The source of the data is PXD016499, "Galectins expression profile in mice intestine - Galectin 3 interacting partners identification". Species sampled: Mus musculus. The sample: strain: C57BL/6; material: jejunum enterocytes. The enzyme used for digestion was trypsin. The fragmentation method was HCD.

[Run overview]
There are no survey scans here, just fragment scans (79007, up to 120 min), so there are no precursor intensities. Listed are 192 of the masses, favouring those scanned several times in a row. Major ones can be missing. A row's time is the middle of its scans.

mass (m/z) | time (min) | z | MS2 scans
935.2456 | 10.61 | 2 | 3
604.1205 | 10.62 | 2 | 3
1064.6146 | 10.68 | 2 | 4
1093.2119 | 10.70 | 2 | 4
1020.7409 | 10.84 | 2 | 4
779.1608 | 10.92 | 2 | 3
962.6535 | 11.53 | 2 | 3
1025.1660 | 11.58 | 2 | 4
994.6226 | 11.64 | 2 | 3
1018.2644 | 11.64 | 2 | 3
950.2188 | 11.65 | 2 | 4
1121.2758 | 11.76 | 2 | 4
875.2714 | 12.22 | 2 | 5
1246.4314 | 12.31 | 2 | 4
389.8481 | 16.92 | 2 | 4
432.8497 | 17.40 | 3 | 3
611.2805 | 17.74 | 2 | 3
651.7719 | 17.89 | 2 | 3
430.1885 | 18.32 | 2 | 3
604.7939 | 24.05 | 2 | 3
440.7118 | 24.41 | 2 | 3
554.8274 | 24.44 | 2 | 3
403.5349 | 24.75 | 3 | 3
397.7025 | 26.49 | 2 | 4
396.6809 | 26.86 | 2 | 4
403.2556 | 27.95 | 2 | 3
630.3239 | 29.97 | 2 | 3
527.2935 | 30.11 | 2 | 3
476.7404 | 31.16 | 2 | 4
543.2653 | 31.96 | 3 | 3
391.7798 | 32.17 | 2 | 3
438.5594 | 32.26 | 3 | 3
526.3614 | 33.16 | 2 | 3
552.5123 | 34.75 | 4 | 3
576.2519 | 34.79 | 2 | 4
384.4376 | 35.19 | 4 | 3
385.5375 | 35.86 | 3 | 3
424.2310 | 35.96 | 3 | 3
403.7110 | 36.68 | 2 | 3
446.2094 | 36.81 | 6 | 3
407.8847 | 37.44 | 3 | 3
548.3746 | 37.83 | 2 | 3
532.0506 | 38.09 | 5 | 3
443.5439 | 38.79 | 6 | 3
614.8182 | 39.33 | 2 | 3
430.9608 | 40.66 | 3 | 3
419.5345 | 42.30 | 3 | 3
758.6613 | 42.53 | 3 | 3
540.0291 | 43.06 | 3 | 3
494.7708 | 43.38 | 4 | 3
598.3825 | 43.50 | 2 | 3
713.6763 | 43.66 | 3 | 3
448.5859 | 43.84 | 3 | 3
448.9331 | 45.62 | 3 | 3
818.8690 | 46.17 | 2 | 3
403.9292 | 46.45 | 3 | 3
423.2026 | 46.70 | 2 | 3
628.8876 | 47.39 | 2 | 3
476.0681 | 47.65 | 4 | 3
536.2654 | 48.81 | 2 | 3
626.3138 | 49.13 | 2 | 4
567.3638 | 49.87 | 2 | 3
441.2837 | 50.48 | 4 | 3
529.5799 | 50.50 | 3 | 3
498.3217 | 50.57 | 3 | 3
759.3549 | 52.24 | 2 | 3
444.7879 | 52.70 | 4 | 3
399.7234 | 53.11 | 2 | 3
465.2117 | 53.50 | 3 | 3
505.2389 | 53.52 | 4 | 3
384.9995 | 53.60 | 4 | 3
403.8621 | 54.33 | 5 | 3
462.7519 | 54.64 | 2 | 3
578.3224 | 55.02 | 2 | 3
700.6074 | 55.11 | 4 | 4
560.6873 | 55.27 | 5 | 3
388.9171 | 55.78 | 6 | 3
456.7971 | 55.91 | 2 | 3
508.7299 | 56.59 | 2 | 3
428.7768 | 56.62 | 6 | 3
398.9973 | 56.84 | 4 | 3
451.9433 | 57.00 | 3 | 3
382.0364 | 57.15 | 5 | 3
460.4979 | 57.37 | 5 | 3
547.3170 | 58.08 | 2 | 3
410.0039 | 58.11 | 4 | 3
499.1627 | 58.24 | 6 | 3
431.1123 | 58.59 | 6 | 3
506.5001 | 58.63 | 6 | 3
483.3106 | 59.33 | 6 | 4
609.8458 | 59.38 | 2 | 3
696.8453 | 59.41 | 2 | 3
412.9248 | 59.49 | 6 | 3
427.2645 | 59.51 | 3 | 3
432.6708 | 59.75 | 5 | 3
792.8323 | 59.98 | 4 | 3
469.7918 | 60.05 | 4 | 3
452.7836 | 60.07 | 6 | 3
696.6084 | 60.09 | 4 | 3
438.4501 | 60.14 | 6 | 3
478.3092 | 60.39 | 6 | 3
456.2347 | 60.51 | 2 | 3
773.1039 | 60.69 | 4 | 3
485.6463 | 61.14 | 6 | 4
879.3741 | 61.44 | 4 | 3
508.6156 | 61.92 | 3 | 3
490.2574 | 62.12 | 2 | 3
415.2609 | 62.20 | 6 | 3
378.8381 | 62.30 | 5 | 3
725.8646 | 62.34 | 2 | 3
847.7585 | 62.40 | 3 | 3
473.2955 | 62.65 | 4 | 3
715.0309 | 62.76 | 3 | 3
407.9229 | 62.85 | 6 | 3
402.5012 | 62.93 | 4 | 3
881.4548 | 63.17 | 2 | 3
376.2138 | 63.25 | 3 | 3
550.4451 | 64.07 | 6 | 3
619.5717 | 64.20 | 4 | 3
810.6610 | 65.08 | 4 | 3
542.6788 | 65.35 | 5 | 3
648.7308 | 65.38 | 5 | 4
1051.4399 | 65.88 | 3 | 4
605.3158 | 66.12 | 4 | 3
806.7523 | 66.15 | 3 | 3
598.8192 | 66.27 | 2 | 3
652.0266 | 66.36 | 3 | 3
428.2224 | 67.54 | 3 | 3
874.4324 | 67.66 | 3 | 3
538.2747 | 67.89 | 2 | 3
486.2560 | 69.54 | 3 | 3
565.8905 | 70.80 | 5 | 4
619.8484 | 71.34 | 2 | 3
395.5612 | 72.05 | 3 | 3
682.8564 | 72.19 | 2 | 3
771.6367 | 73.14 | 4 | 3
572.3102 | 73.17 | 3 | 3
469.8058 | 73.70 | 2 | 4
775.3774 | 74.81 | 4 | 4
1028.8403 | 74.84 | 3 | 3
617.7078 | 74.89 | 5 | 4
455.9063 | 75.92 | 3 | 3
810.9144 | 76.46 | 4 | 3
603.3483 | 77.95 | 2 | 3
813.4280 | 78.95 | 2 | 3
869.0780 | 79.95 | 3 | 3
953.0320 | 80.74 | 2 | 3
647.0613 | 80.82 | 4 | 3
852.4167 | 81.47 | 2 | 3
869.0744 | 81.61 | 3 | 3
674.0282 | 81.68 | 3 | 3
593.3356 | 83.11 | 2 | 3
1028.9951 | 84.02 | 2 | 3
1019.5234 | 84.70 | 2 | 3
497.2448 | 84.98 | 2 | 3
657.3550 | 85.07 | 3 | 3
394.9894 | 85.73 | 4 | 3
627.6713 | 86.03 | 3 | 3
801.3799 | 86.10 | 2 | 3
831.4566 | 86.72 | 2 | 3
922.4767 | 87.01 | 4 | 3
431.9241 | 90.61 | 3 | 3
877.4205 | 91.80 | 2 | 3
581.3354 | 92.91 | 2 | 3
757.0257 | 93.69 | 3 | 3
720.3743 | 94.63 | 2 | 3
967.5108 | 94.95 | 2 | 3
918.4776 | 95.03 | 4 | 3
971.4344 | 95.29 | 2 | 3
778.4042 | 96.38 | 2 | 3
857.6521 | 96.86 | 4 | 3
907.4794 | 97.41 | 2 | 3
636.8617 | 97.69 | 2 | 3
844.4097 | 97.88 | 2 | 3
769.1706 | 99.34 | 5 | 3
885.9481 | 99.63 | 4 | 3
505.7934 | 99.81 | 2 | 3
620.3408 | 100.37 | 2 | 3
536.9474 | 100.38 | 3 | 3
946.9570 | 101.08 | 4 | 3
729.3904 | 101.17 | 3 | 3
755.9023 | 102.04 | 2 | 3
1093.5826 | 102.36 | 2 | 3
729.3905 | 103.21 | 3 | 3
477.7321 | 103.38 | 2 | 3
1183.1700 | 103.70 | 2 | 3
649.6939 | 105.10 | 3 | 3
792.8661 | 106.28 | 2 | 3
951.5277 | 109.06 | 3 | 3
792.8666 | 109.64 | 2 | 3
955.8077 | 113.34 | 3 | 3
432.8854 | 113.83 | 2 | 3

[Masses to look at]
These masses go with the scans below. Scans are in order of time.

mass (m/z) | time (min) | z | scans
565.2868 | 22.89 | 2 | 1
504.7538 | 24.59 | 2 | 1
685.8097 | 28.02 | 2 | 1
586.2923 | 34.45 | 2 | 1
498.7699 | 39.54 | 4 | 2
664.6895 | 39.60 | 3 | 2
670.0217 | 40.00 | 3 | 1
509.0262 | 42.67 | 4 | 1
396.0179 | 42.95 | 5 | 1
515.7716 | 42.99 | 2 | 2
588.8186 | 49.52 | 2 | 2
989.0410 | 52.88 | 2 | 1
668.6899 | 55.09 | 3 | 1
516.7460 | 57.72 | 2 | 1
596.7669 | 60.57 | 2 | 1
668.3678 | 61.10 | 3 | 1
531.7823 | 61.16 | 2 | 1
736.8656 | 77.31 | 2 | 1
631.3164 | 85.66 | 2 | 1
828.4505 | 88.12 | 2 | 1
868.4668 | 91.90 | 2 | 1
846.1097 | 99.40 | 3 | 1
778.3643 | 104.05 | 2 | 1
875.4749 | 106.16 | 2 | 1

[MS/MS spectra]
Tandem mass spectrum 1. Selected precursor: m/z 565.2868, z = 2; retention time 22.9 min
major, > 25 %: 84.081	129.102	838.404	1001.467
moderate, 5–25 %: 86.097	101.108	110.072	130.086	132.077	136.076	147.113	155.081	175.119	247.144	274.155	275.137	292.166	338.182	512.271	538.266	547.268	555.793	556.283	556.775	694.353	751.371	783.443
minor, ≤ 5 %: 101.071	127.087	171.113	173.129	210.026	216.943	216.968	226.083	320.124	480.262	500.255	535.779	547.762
Explained peaks: 175.119 [y1], 338.182 [y2], 538.266 [y4], 694.353 [y6], 751.371 [y7], 838.404 [y8], 1001.467 [y9], 292.166 [b2], 274.155 [b2-H2O], 275.137 [b2-NH3], 101.108 [a1], 556.283 [parent-H2O^2+], 556.775 [parent-NH3^2+], 171.113 [internal VA], 84.081 [immonium K-NH3], 136.076 [immonium Y]
Sequence: KYSGGVAEYR
Match probability: 99%
Could also be: none

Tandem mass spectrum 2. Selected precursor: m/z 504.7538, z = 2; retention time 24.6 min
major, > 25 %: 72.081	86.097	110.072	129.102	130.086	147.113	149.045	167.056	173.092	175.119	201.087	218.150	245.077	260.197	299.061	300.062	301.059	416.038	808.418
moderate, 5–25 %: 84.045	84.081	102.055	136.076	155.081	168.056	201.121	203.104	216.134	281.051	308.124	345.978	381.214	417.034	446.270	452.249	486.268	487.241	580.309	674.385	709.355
Explained peaks: 147.113 [y1], 218.150 [y2], 381.214 [y3], 452.249 [y4], 580.309 [y5], 709.355 [y6], 808.418 [y7], 201.087 [b2], 129.102 [y1-H2O], 130.086 [y1-NH3], 201.121 [y2-NH3], 173.092 [a2], 72.081 [immonium V], 84.045 [immonium E-H2O], 84.081 [immonium K-NH3], 102.055 [immonium E], 136.076 [immonium Y]
Sequence: AEVEQAYAK
Match probability: 99%
Could also be: none

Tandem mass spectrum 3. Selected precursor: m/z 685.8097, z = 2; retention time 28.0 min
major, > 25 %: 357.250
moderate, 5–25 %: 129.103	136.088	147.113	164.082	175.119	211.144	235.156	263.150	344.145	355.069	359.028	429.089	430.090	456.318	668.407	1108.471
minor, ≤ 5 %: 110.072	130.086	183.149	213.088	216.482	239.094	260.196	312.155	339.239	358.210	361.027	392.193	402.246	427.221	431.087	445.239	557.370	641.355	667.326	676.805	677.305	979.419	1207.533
Explained peaks: 175.119 [y1], 402.246 [y3], 677.305 [y5], 979.419 [y8], 1108.471 [y9], 1207.533 [y10], 164.082 [b1], 263.150 [b2], 392.193 [b3], 136.088 [a1], 235.156 [a2], 676.805 [parent-H2O^2+], 110.072 [immonium H]
Sequence: (+26)-HVETNSC(cam)DVQR
Match probability: 90%
Could also be: none

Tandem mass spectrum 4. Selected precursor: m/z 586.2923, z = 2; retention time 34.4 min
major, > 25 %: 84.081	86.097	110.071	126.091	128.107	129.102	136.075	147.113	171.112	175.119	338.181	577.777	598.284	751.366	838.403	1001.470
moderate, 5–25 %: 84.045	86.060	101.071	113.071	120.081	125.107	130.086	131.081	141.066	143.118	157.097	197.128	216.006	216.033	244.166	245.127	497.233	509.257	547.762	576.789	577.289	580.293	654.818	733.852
Compared with scan 1, this peptide measures about 42.01 Da heavier. The peaks in common include scan 1's y1, y2, y7, y8 and y9.
Explained peaks: 175.119 [y1], 338.181 [y2], 751.366 [y7], 838.403 [y8], 1001.470 [y9], 171.112 [b1], 143.118 [a1], 577.289 [parent-H2O^2+], 577.777 [parent-NH3^2+], 84.045 [immonium E-H2O], 84.081 [immonium K-NH3], 136.075 [immonium Y]
Sequence: (ac)-KYSGGVAEYR
Match probability: 90%
Could also be: none

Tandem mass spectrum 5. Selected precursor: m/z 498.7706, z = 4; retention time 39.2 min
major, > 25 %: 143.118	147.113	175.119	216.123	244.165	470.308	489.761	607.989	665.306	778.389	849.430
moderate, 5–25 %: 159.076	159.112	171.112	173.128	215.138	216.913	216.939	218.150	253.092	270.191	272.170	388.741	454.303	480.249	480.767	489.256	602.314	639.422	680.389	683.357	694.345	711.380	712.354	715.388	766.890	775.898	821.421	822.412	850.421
Explained peaks: 147.113 [y1], 244.165 [y2], 454.303 [y4], 639.422 [y6], 388.741 [y7^2+], 711.380 [y12^2+], 775.898 [y13^2+], 607.989 [y16^3+], 171.112 [b2], 766.890 [y13-H2O^2+], 143.118 [a2]
Sequence: GITGIEDKEAW(ox)HGKPLPK
Match probability: 35%
Could also be: other (confidence 65%)

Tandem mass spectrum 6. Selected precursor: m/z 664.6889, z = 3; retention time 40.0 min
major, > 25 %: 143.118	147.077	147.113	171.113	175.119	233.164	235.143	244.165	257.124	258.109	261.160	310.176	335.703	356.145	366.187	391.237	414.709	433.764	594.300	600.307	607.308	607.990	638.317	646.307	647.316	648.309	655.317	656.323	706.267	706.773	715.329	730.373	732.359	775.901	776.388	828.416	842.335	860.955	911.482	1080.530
Explained peaks: 147.113 [y1], 244.165 [y2], 775.901 [y13^2+], 860.955 [y15^2+], 911.482 [y16^2+], 607.990 [y16^3+], 171.113 [b2], 143.118 [a2]
Sequence: GITGIEDKEAW(ox)HGKPLPK
Match probability: 35%
Could also be: other (confidence 65%)

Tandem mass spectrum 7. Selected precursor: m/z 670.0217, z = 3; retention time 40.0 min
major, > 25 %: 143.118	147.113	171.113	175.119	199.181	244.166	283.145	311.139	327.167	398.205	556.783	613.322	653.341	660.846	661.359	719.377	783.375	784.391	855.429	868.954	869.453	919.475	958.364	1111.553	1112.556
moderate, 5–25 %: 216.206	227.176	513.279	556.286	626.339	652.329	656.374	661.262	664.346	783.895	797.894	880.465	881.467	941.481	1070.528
Explained peaks: 147.113 [y1], 244.166 [y2], 719.377 [y12^2+], 783.895 [y13^2+], 868.954 [y15^2+], 919.475 [y16^2+], 613.322 [y16^3+], 171.113 [b2], 143.118 [a2], 664.346 [parent-NH3^3+], 784.391 [y13^2+ iso1], 869.453 [y15^2+ iso1]
Sequence: GITGIEDKEAW(diox)HGKPLPK
Match probability: 35%
Could also be: other (confidence 65%)

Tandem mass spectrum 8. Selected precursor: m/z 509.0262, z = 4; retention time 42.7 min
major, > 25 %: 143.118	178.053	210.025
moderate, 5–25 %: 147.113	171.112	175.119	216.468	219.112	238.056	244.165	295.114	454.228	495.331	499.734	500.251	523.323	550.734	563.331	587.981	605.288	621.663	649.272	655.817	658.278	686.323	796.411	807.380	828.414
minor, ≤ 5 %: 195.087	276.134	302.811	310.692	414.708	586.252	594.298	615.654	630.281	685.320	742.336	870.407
Explained peaks: 147.113 [y1], 244.165 [y2], 796.411 [y13^2+], 587.981 [y15^3+], 621.663 [y16^3+], 171.112 [b2], 143.118 [a2]
Sequence: GITGIEDKEAWH(cam)GKPLPK
Match probability: 15%
Could also be: GITGIED(cam)KEAWHGKPLPK (confidence 5%); GITGIEDKE(cam)AWHGKPLPK (confidence 5%); other (confidence 75%)
These differ only in where the modification sits.

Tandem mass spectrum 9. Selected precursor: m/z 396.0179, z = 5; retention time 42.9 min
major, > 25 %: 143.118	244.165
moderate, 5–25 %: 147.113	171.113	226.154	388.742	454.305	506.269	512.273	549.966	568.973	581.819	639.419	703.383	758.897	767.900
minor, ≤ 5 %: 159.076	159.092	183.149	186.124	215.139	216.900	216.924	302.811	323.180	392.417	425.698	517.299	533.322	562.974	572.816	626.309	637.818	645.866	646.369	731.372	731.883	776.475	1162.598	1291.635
Explained peaks: 147.113 [y1], 244.165 [y2], 454.305 [y4], 639.419 [y6], 776.475 [y7], 388.742 [y7^2+], 517.299 [y9^2+], 581.819 [y10^2+], 645.866 [y11^2+], 703.383 [y12^2+], 767.900 [y13^2+], 512.273 [y13^3+], 549.966 [y14^3+], 568.973 [y15^3+], 171.113 [b2], 226.154 [y2-H2O], 572.816 [y10-H2O^2+], 758.897 [y13-H2O^2+], 143.118 [a2], 392.417 [parent-H2O^5+], 159.076 [internal TG], 186.124 [internal GK], 215.139 [internal IT], 323.180 [internal HGK], 159.092 [immonium W], 646.369 [y11^2+ iso1]
Sequence: GITGIEDKEAWHGKPLPK
Match probability: 99%
Could also be: none

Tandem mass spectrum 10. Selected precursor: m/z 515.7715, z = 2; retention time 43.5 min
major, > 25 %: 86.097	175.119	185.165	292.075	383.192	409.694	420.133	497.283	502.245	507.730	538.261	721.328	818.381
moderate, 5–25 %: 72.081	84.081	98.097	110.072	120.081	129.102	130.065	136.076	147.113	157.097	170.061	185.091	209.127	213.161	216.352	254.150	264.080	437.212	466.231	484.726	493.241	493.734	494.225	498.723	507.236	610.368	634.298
Explained peaks: 175.119 [y1], 634.298 [y5], 721.328 [y6], 818.381 [y7], 409.694 [y7^2+], 213.161 [b2], 185.165 [a2], 72.081 [immonium V], 86.097 [immonium L/I]
Sequence: VLPSC(cam)DLAR
Match probability: 99%
Could also be: none

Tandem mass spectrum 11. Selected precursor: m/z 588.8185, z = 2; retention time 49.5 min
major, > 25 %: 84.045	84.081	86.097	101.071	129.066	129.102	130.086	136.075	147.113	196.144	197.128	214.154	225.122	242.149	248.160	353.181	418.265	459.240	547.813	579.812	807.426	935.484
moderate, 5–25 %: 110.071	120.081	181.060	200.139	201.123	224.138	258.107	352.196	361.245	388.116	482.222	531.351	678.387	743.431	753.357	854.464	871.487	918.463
Explained peaks: 147.113 [y1], 248.160 [y2], 361.245 [y3], 418.265 [y4], 531.351 [y5], 678.387 [y6], 807.426 [y7], 935.484 [y8], 242.149 [b2], 129.102 [y1-H2O], 130.086 [y1-NH3], 743.431 [y7-CH4SO], 871.487 [y8-CH4SO], 918.463 [y8-NH3], 459.240 [y8-H2O^2+], 224.138 [b2-H2O], 225.122 [b2-NH3], 352.196 [b3-H2O], 353.181 [b3-NH3], 482.222 [b4-NH3], 101.071 [a1], 214.154 [a2], 579.812 [parent-H2O^2+], 258.107 [internal QE], 84.045 [immonium E-H2O], 84.081 [immonium K-NH3], 86.097 [immonium L/I]
Sequence: QIQEM(ox)LGLTK
Match probability: 99%
Could also be: none

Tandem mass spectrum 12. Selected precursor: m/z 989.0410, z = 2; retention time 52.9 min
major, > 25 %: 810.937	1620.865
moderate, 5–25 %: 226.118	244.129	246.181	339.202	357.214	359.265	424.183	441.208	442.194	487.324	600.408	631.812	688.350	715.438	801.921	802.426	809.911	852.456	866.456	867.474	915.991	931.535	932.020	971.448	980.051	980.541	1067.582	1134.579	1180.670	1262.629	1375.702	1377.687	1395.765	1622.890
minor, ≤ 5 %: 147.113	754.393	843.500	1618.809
Explained peaks: 147.113 [y1], 246.181 [y2], 359.265 [y3], 487.324 [y4], 600.408 [y5], 715.438 [y6], 843.500 [y7], 980.541 [y8], 1067.582 [y9], 1180.670 [y10], 1395.765 [y12], 1620.865 [y14], 810.937 [y14^2+], 867.474 [y15^2+], 931.535 [y16^2+], 244.129 [b2], 357.214 [b3], 1134.579 [b10], 1377.687 [b12], 1618.809 [b14], 809.911 [b14^2+], 866.456 [b15^2+], 915.991 [b16^2+], 802.426 [y14-NH3^2+], 226.118 [b2-H2O], 339.202 [b3-H2O], 441.208 [internal PQSQ]
Sequence: DKLPQSQLSHQDLQLVK
Match probability: 99%
Could also be: none

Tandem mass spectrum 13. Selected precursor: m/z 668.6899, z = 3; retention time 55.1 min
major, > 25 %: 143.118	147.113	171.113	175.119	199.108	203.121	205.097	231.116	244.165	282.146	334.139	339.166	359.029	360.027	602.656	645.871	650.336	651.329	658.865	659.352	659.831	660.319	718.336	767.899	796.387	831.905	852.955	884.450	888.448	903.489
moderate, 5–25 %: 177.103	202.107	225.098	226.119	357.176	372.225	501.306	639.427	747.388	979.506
Explained peaks: 147.113 [y1], 244.165 [y2], 639.427 [y6], 645.871 [y11^2+], 767.899 [y13^2+], 852.955 [y15^2+], 903.489 [y16^2+], 602.656 [y16^3+], 199.108 [b2], 357.176 [b4], 282.146 [b3-H2O], 339.166 [b4-H2O], 171.113 [a2]
Sequence: (fo)-GITGIEDKEAWHGKPLPK
Match probability: 35%
Could also be: other (confidence 65%)

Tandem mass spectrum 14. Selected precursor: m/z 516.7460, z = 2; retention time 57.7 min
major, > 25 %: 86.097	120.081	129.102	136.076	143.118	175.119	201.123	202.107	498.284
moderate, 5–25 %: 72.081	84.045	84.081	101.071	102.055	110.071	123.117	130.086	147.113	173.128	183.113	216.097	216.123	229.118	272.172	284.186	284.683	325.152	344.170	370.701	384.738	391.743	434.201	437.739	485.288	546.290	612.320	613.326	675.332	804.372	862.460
Explained peaks: 175.119 [y1], 546.290 [y4], 675.332 [y5], 804.372 [y6], 229.118 [b2], 201.123 [a2], 84.045 [immonium E-H2O], 86.097 [immonium L/I], 102.055 [immonium E]
Sequence: DLEEELER
Match probability: 98%
Could also be: none

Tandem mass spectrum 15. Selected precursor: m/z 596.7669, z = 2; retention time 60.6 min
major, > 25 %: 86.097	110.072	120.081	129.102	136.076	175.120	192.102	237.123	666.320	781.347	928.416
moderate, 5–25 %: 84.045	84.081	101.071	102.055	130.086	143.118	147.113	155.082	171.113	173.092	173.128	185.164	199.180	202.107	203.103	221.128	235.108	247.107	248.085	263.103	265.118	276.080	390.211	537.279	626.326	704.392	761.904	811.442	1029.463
Explained peaks: 175.120 [y1], 390.211 [y3], 537.279 [y4], 666.320 [y5], 781.347 [y6], 928.416 [y7], 1029.463 [y8], 265.118 [b2], 247.107 [b2-H2O], 237.123 [a2], 235.108 [internal FS], 263.103 [internal FD], 84.045 [immonium E-H2O], 101.071 [immonium Q], 102.055 [immonium E], 120.081 [immonium F], 136.076 [immonium Y]
Sequence: YTFDEFSQR
Match probability: 99%
Could also be: none

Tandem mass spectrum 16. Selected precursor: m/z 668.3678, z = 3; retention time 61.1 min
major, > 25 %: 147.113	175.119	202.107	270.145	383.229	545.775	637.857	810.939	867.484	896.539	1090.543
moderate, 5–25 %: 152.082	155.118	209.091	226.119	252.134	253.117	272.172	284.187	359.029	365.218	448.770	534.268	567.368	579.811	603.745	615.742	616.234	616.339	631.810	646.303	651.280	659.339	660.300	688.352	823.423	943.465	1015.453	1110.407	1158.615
Explained peaks: 147.113 [y1], 810.939 [y14^2+], 867.484 [y15^2+], 270.145 [b2], 383.229 [b3], 823.423 [b7], 252.134 [b2-H2O], 253.117 [b2-NH3], 365.218 [b3-H2O]
Sequence: (+26)-DKLPQSQLSHQDLQLVK
Match probability: 40%
Could also be: other (confidence 60%)

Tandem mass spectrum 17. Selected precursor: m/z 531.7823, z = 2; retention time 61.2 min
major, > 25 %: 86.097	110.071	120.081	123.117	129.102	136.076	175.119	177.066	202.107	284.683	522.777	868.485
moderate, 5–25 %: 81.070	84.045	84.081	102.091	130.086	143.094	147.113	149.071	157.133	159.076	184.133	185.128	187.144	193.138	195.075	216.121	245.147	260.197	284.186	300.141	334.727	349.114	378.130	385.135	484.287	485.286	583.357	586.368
Explained peaks: 175.119 [y1], 586.368 [y5], 378.130 [b3], 522.777 [parent-H2O^2+], 84.045 [immonium Q-NH3], 86.097 [immonium L/I], 120.081 [immonium F]
Sequence: FDDVVQAIR
Match probability: 90%
Could also be: none

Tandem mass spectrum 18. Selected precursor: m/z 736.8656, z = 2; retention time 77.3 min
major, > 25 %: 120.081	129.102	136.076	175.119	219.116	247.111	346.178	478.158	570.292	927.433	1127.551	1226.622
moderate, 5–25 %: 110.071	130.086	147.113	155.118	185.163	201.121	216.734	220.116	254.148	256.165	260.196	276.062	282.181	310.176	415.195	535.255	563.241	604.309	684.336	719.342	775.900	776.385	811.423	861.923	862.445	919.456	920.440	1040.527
Explained peaks: 147.113 [y1], 310.176 [y2], 570.292 [y4], 684.336 [y5], 927.433 [y7], 1040.527 [y8], 1127.551 [y9], 1226.622 [y10], 247.111 [b2], 346.178 [b3], 129.102 [y1-H2O], 130.086 [y1-NH3], 282.181 [b3-CH4SO], 219.116 [a2], 201.121 [internal SI], 136.076 [immonium Y]
Sequence: M(ox)VVSIGWNPYYK
Match probability: 99%
Could also be: none

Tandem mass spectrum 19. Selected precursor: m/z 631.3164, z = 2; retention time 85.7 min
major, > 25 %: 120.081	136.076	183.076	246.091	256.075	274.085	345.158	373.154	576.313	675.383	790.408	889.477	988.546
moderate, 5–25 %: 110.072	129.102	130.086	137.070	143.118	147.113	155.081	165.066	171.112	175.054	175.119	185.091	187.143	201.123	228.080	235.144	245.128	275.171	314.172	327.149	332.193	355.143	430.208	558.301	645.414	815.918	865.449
Explained peaks: 147.113 [y1], 275.171 [y3], 332.193 [y4], 576.313 [y6], 675.383 [y7], 790.408 [y8], 889.477 [y9], 988.546 [y10], 274.085 [b2], 373.154 [b3], 129.102 [y1-H2O], 130.086 [y1-NH3], 201.123 [y2-NH3], 256.075 [b2-H2O], 355.143 [b3-H2O], 175.054 [a1], 246.091 [a2], 345.158 [a3], 143.118 [internal AV-CO], 171.112 [internal AV], 245.128 [internal PF], 314.172 [internal VVD], 430.208 [internal PFGGA], 120.081 [immonium F]
Sequence: (ac)-C(cam)AVVDVPFGGAK
Match probability: 85%
Could also be: other (confidence 15%)

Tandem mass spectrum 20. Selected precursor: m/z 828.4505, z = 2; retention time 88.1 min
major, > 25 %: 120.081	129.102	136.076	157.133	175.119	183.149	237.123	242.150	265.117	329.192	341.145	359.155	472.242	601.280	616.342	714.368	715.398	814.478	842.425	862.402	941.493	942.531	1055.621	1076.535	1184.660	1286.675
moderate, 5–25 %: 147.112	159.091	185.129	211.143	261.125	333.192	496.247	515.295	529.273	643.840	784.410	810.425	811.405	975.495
Explained peaks: 175.119 [y1], 329.192 [y3], 515.295 [y5], 616.342 [y6], 814.478 [y8], 942.531 [y9], 1055.621 [y10], 1184.660 [y11], 359.155 [b4], 472.242 [b5], 601.280 [b6], 714.368 [b7], 842.425 [b8], 941.493 [b9], 341.145 [b4-H2O], 242.150 [internal LQ]
Sequence: (+26)-TSSGLELQVVTSVPGR
Match probability: 85%
Could also be: other (confidence 15%)

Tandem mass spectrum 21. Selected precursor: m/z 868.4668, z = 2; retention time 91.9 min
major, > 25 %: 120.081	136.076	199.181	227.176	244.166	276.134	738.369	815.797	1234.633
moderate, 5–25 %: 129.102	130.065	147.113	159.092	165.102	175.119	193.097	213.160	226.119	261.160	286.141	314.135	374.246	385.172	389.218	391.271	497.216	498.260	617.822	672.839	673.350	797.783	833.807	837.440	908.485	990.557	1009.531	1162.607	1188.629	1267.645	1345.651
Explained peaks: 147.113 [y1], 738.369 [y6], 837.440 [y7], 908.485 [y8], 1009.531 [y9], 1234.633 [y11], 617.822 [y11^2+], 227.176 [b2], 374.246 [b3], 129.102 [y1-H2O], 1345.651 [y12-NH3], 672.839 [y12-H2O^2+], 199.181 [a2], 226.119 [internal QP], 261.160 [internal LF], 276.134 [internal FQ], 389.218 [internal LFQ], 120.081 [immonium F], 136.076 [immonium Y]
Sequence: ILFQPQTAVYES(fo)LAK
Match probability: 85%
Could also be: other (confidence 15%)

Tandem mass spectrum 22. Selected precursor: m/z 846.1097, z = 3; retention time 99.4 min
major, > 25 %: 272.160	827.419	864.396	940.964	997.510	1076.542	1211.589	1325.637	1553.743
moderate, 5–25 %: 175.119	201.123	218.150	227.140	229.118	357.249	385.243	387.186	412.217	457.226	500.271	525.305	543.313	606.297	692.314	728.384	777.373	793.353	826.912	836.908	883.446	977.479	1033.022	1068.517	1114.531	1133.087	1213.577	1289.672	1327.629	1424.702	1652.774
Explained peaks: 218.150 [y2], 692.314 [y6], 793.353 [y7], 864.396 [y8], 977.479 [y9], 1114.531 [y10], 1211.589 [y11], 606.297 [y11^2+], 1325.637 [y12], 1424.702 [y13], 1553.743 [y14], 777.373 [y14^2+], 826.912 [y15^2+], 883.446 [y16^2+], 940.964 [y17^2+], 997.510 [y18^2+], 1033.022 [y19^2+], 1076.542 [y20^2+], 1133.087 [y21^2+], 272.160 [b3], 385.243 [b4], 543.313 [b6], 201.123 [y2-NH3], 525.305 [b6-H2O], 357.249 [a4], 229.118 [internal LD], 387.186 [internal SALD], 457.226 [internal DLVE], 827.419 [y15^2+ iso1]
Sequence: TGLLSALDLVEVNPHLATSEEEAK
Match probability: 99%
Could also be: none

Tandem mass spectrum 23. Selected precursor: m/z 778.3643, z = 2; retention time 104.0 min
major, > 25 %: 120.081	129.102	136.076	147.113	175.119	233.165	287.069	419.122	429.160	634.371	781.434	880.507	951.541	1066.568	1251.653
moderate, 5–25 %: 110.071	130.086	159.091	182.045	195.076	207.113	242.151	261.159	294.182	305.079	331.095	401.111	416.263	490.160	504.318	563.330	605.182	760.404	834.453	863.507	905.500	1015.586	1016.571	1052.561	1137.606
Explained peaks: 175.119 [y1], 416.263 [y3], 563.330 [y4], 634.371 [y5], 781.434 [y6], 880.507 [y7], 951.541 [y8], 1066.568 [y9], 1137.606 [y10], 1251.653 [y11], 305.079 [b2], 419.122 [b3], 490.160 [b4], 605.182 [b5], 287.069 [b2-H2O], 401.111 [b3-H2O], 242.151 [internal QL], 120.081 [immonium F]
Sequence: (ac)-DM(ox)NADAVFAFQLR
Match probability: 85%
Could also be: other (confidence 15%)

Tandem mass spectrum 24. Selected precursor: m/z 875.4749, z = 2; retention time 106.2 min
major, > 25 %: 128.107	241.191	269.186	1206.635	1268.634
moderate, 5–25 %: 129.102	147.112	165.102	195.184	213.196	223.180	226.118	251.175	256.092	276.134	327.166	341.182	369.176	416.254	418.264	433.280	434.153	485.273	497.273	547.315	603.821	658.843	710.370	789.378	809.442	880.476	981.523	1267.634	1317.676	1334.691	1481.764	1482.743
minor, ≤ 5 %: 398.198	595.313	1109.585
Explained peaks: 147.112 [y1], 418.264 [y4], 710.370 [y6], 809.442 [y7], 880.476 [y8], 981.523 [y9], 1109.585 [y10], 1206.635 [y11], 603.821 [y11^2+], 1334.691 [y12], 1481.764 [y13], 269.186 [b2], 416.254 [b3], 129.102 [y1-H2O], 595.313 [y11-NH3^2+], 1317.676 [y12-NH3], 658.843 [y12-H2O^2+], 251.175 [b2-H2O], 128.107 [a1], 241.191 [a2], 226.118 [internal QP], 276.134 [internal FQ], 327.166 [internal PQT], 497.273 [internal PQTAV]
Sequence: (ac)-ILFQPQTAVYESLAK
Match probability: 75%
Could also be: other (confidence 25%)

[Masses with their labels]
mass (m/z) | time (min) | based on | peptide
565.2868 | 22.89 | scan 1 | KYSGGVAEYR
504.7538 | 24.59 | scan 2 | AEVEQAYAK
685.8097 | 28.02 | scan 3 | (+26)-HVETNSC(cam)DVQR
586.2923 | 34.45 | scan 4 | (ac)-KYSGGVAEYR
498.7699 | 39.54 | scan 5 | GITGIEDKEAW(ox)HGKPLPK (only a guess)
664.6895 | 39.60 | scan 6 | GITGIEDKEAW(ox)HGKPLPK (only a guess)
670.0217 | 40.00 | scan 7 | GITGIEDKEAW(diox)HGKPLPK (only a guess)
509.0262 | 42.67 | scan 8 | GITGIEDKEAWH(cam)GKPLPK (only a guess)
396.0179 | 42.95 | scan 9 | GITGIEDKEAWHGKPLPK
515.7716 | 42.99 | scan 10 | VLPSC(cam)DLAR
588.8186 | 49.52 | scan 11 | QIQEM(ox)LGLTK
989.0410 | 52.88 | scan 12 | DKLPQSQLSHQDLQLVK
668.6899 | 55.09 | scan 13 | (fo)-GITGIEDKEAWHGKPLPK (only a guess)
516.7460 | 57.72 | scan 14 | DLEEELER
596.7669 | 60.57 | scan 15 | YTFDEFSQR
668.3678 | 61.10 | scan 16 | (+26)-DKLPQSQLSHQDLQLVK (only a guess)
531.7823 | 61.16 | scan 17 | FDDVVQAIR
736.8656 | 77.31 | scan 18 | M(ox)VVSIGWNPYYK
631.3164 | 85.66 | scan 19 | (ac)-C(cam)AVVDVPFGGAK
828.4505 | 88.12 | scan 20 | (+26)-TSSGLELQVVTSVPGR
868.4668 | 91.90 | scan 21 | ILFQPQTAVYES(fo)LAK
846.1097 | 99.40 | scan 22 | TGLLSALDLVEVNPHLATSEEEAK
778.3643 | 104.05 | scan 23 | (ac)-DM(ox)NADAVFAFQLR
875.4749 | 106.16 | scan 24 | (ac)-ILFQPQTAVYESLAK (uncertain)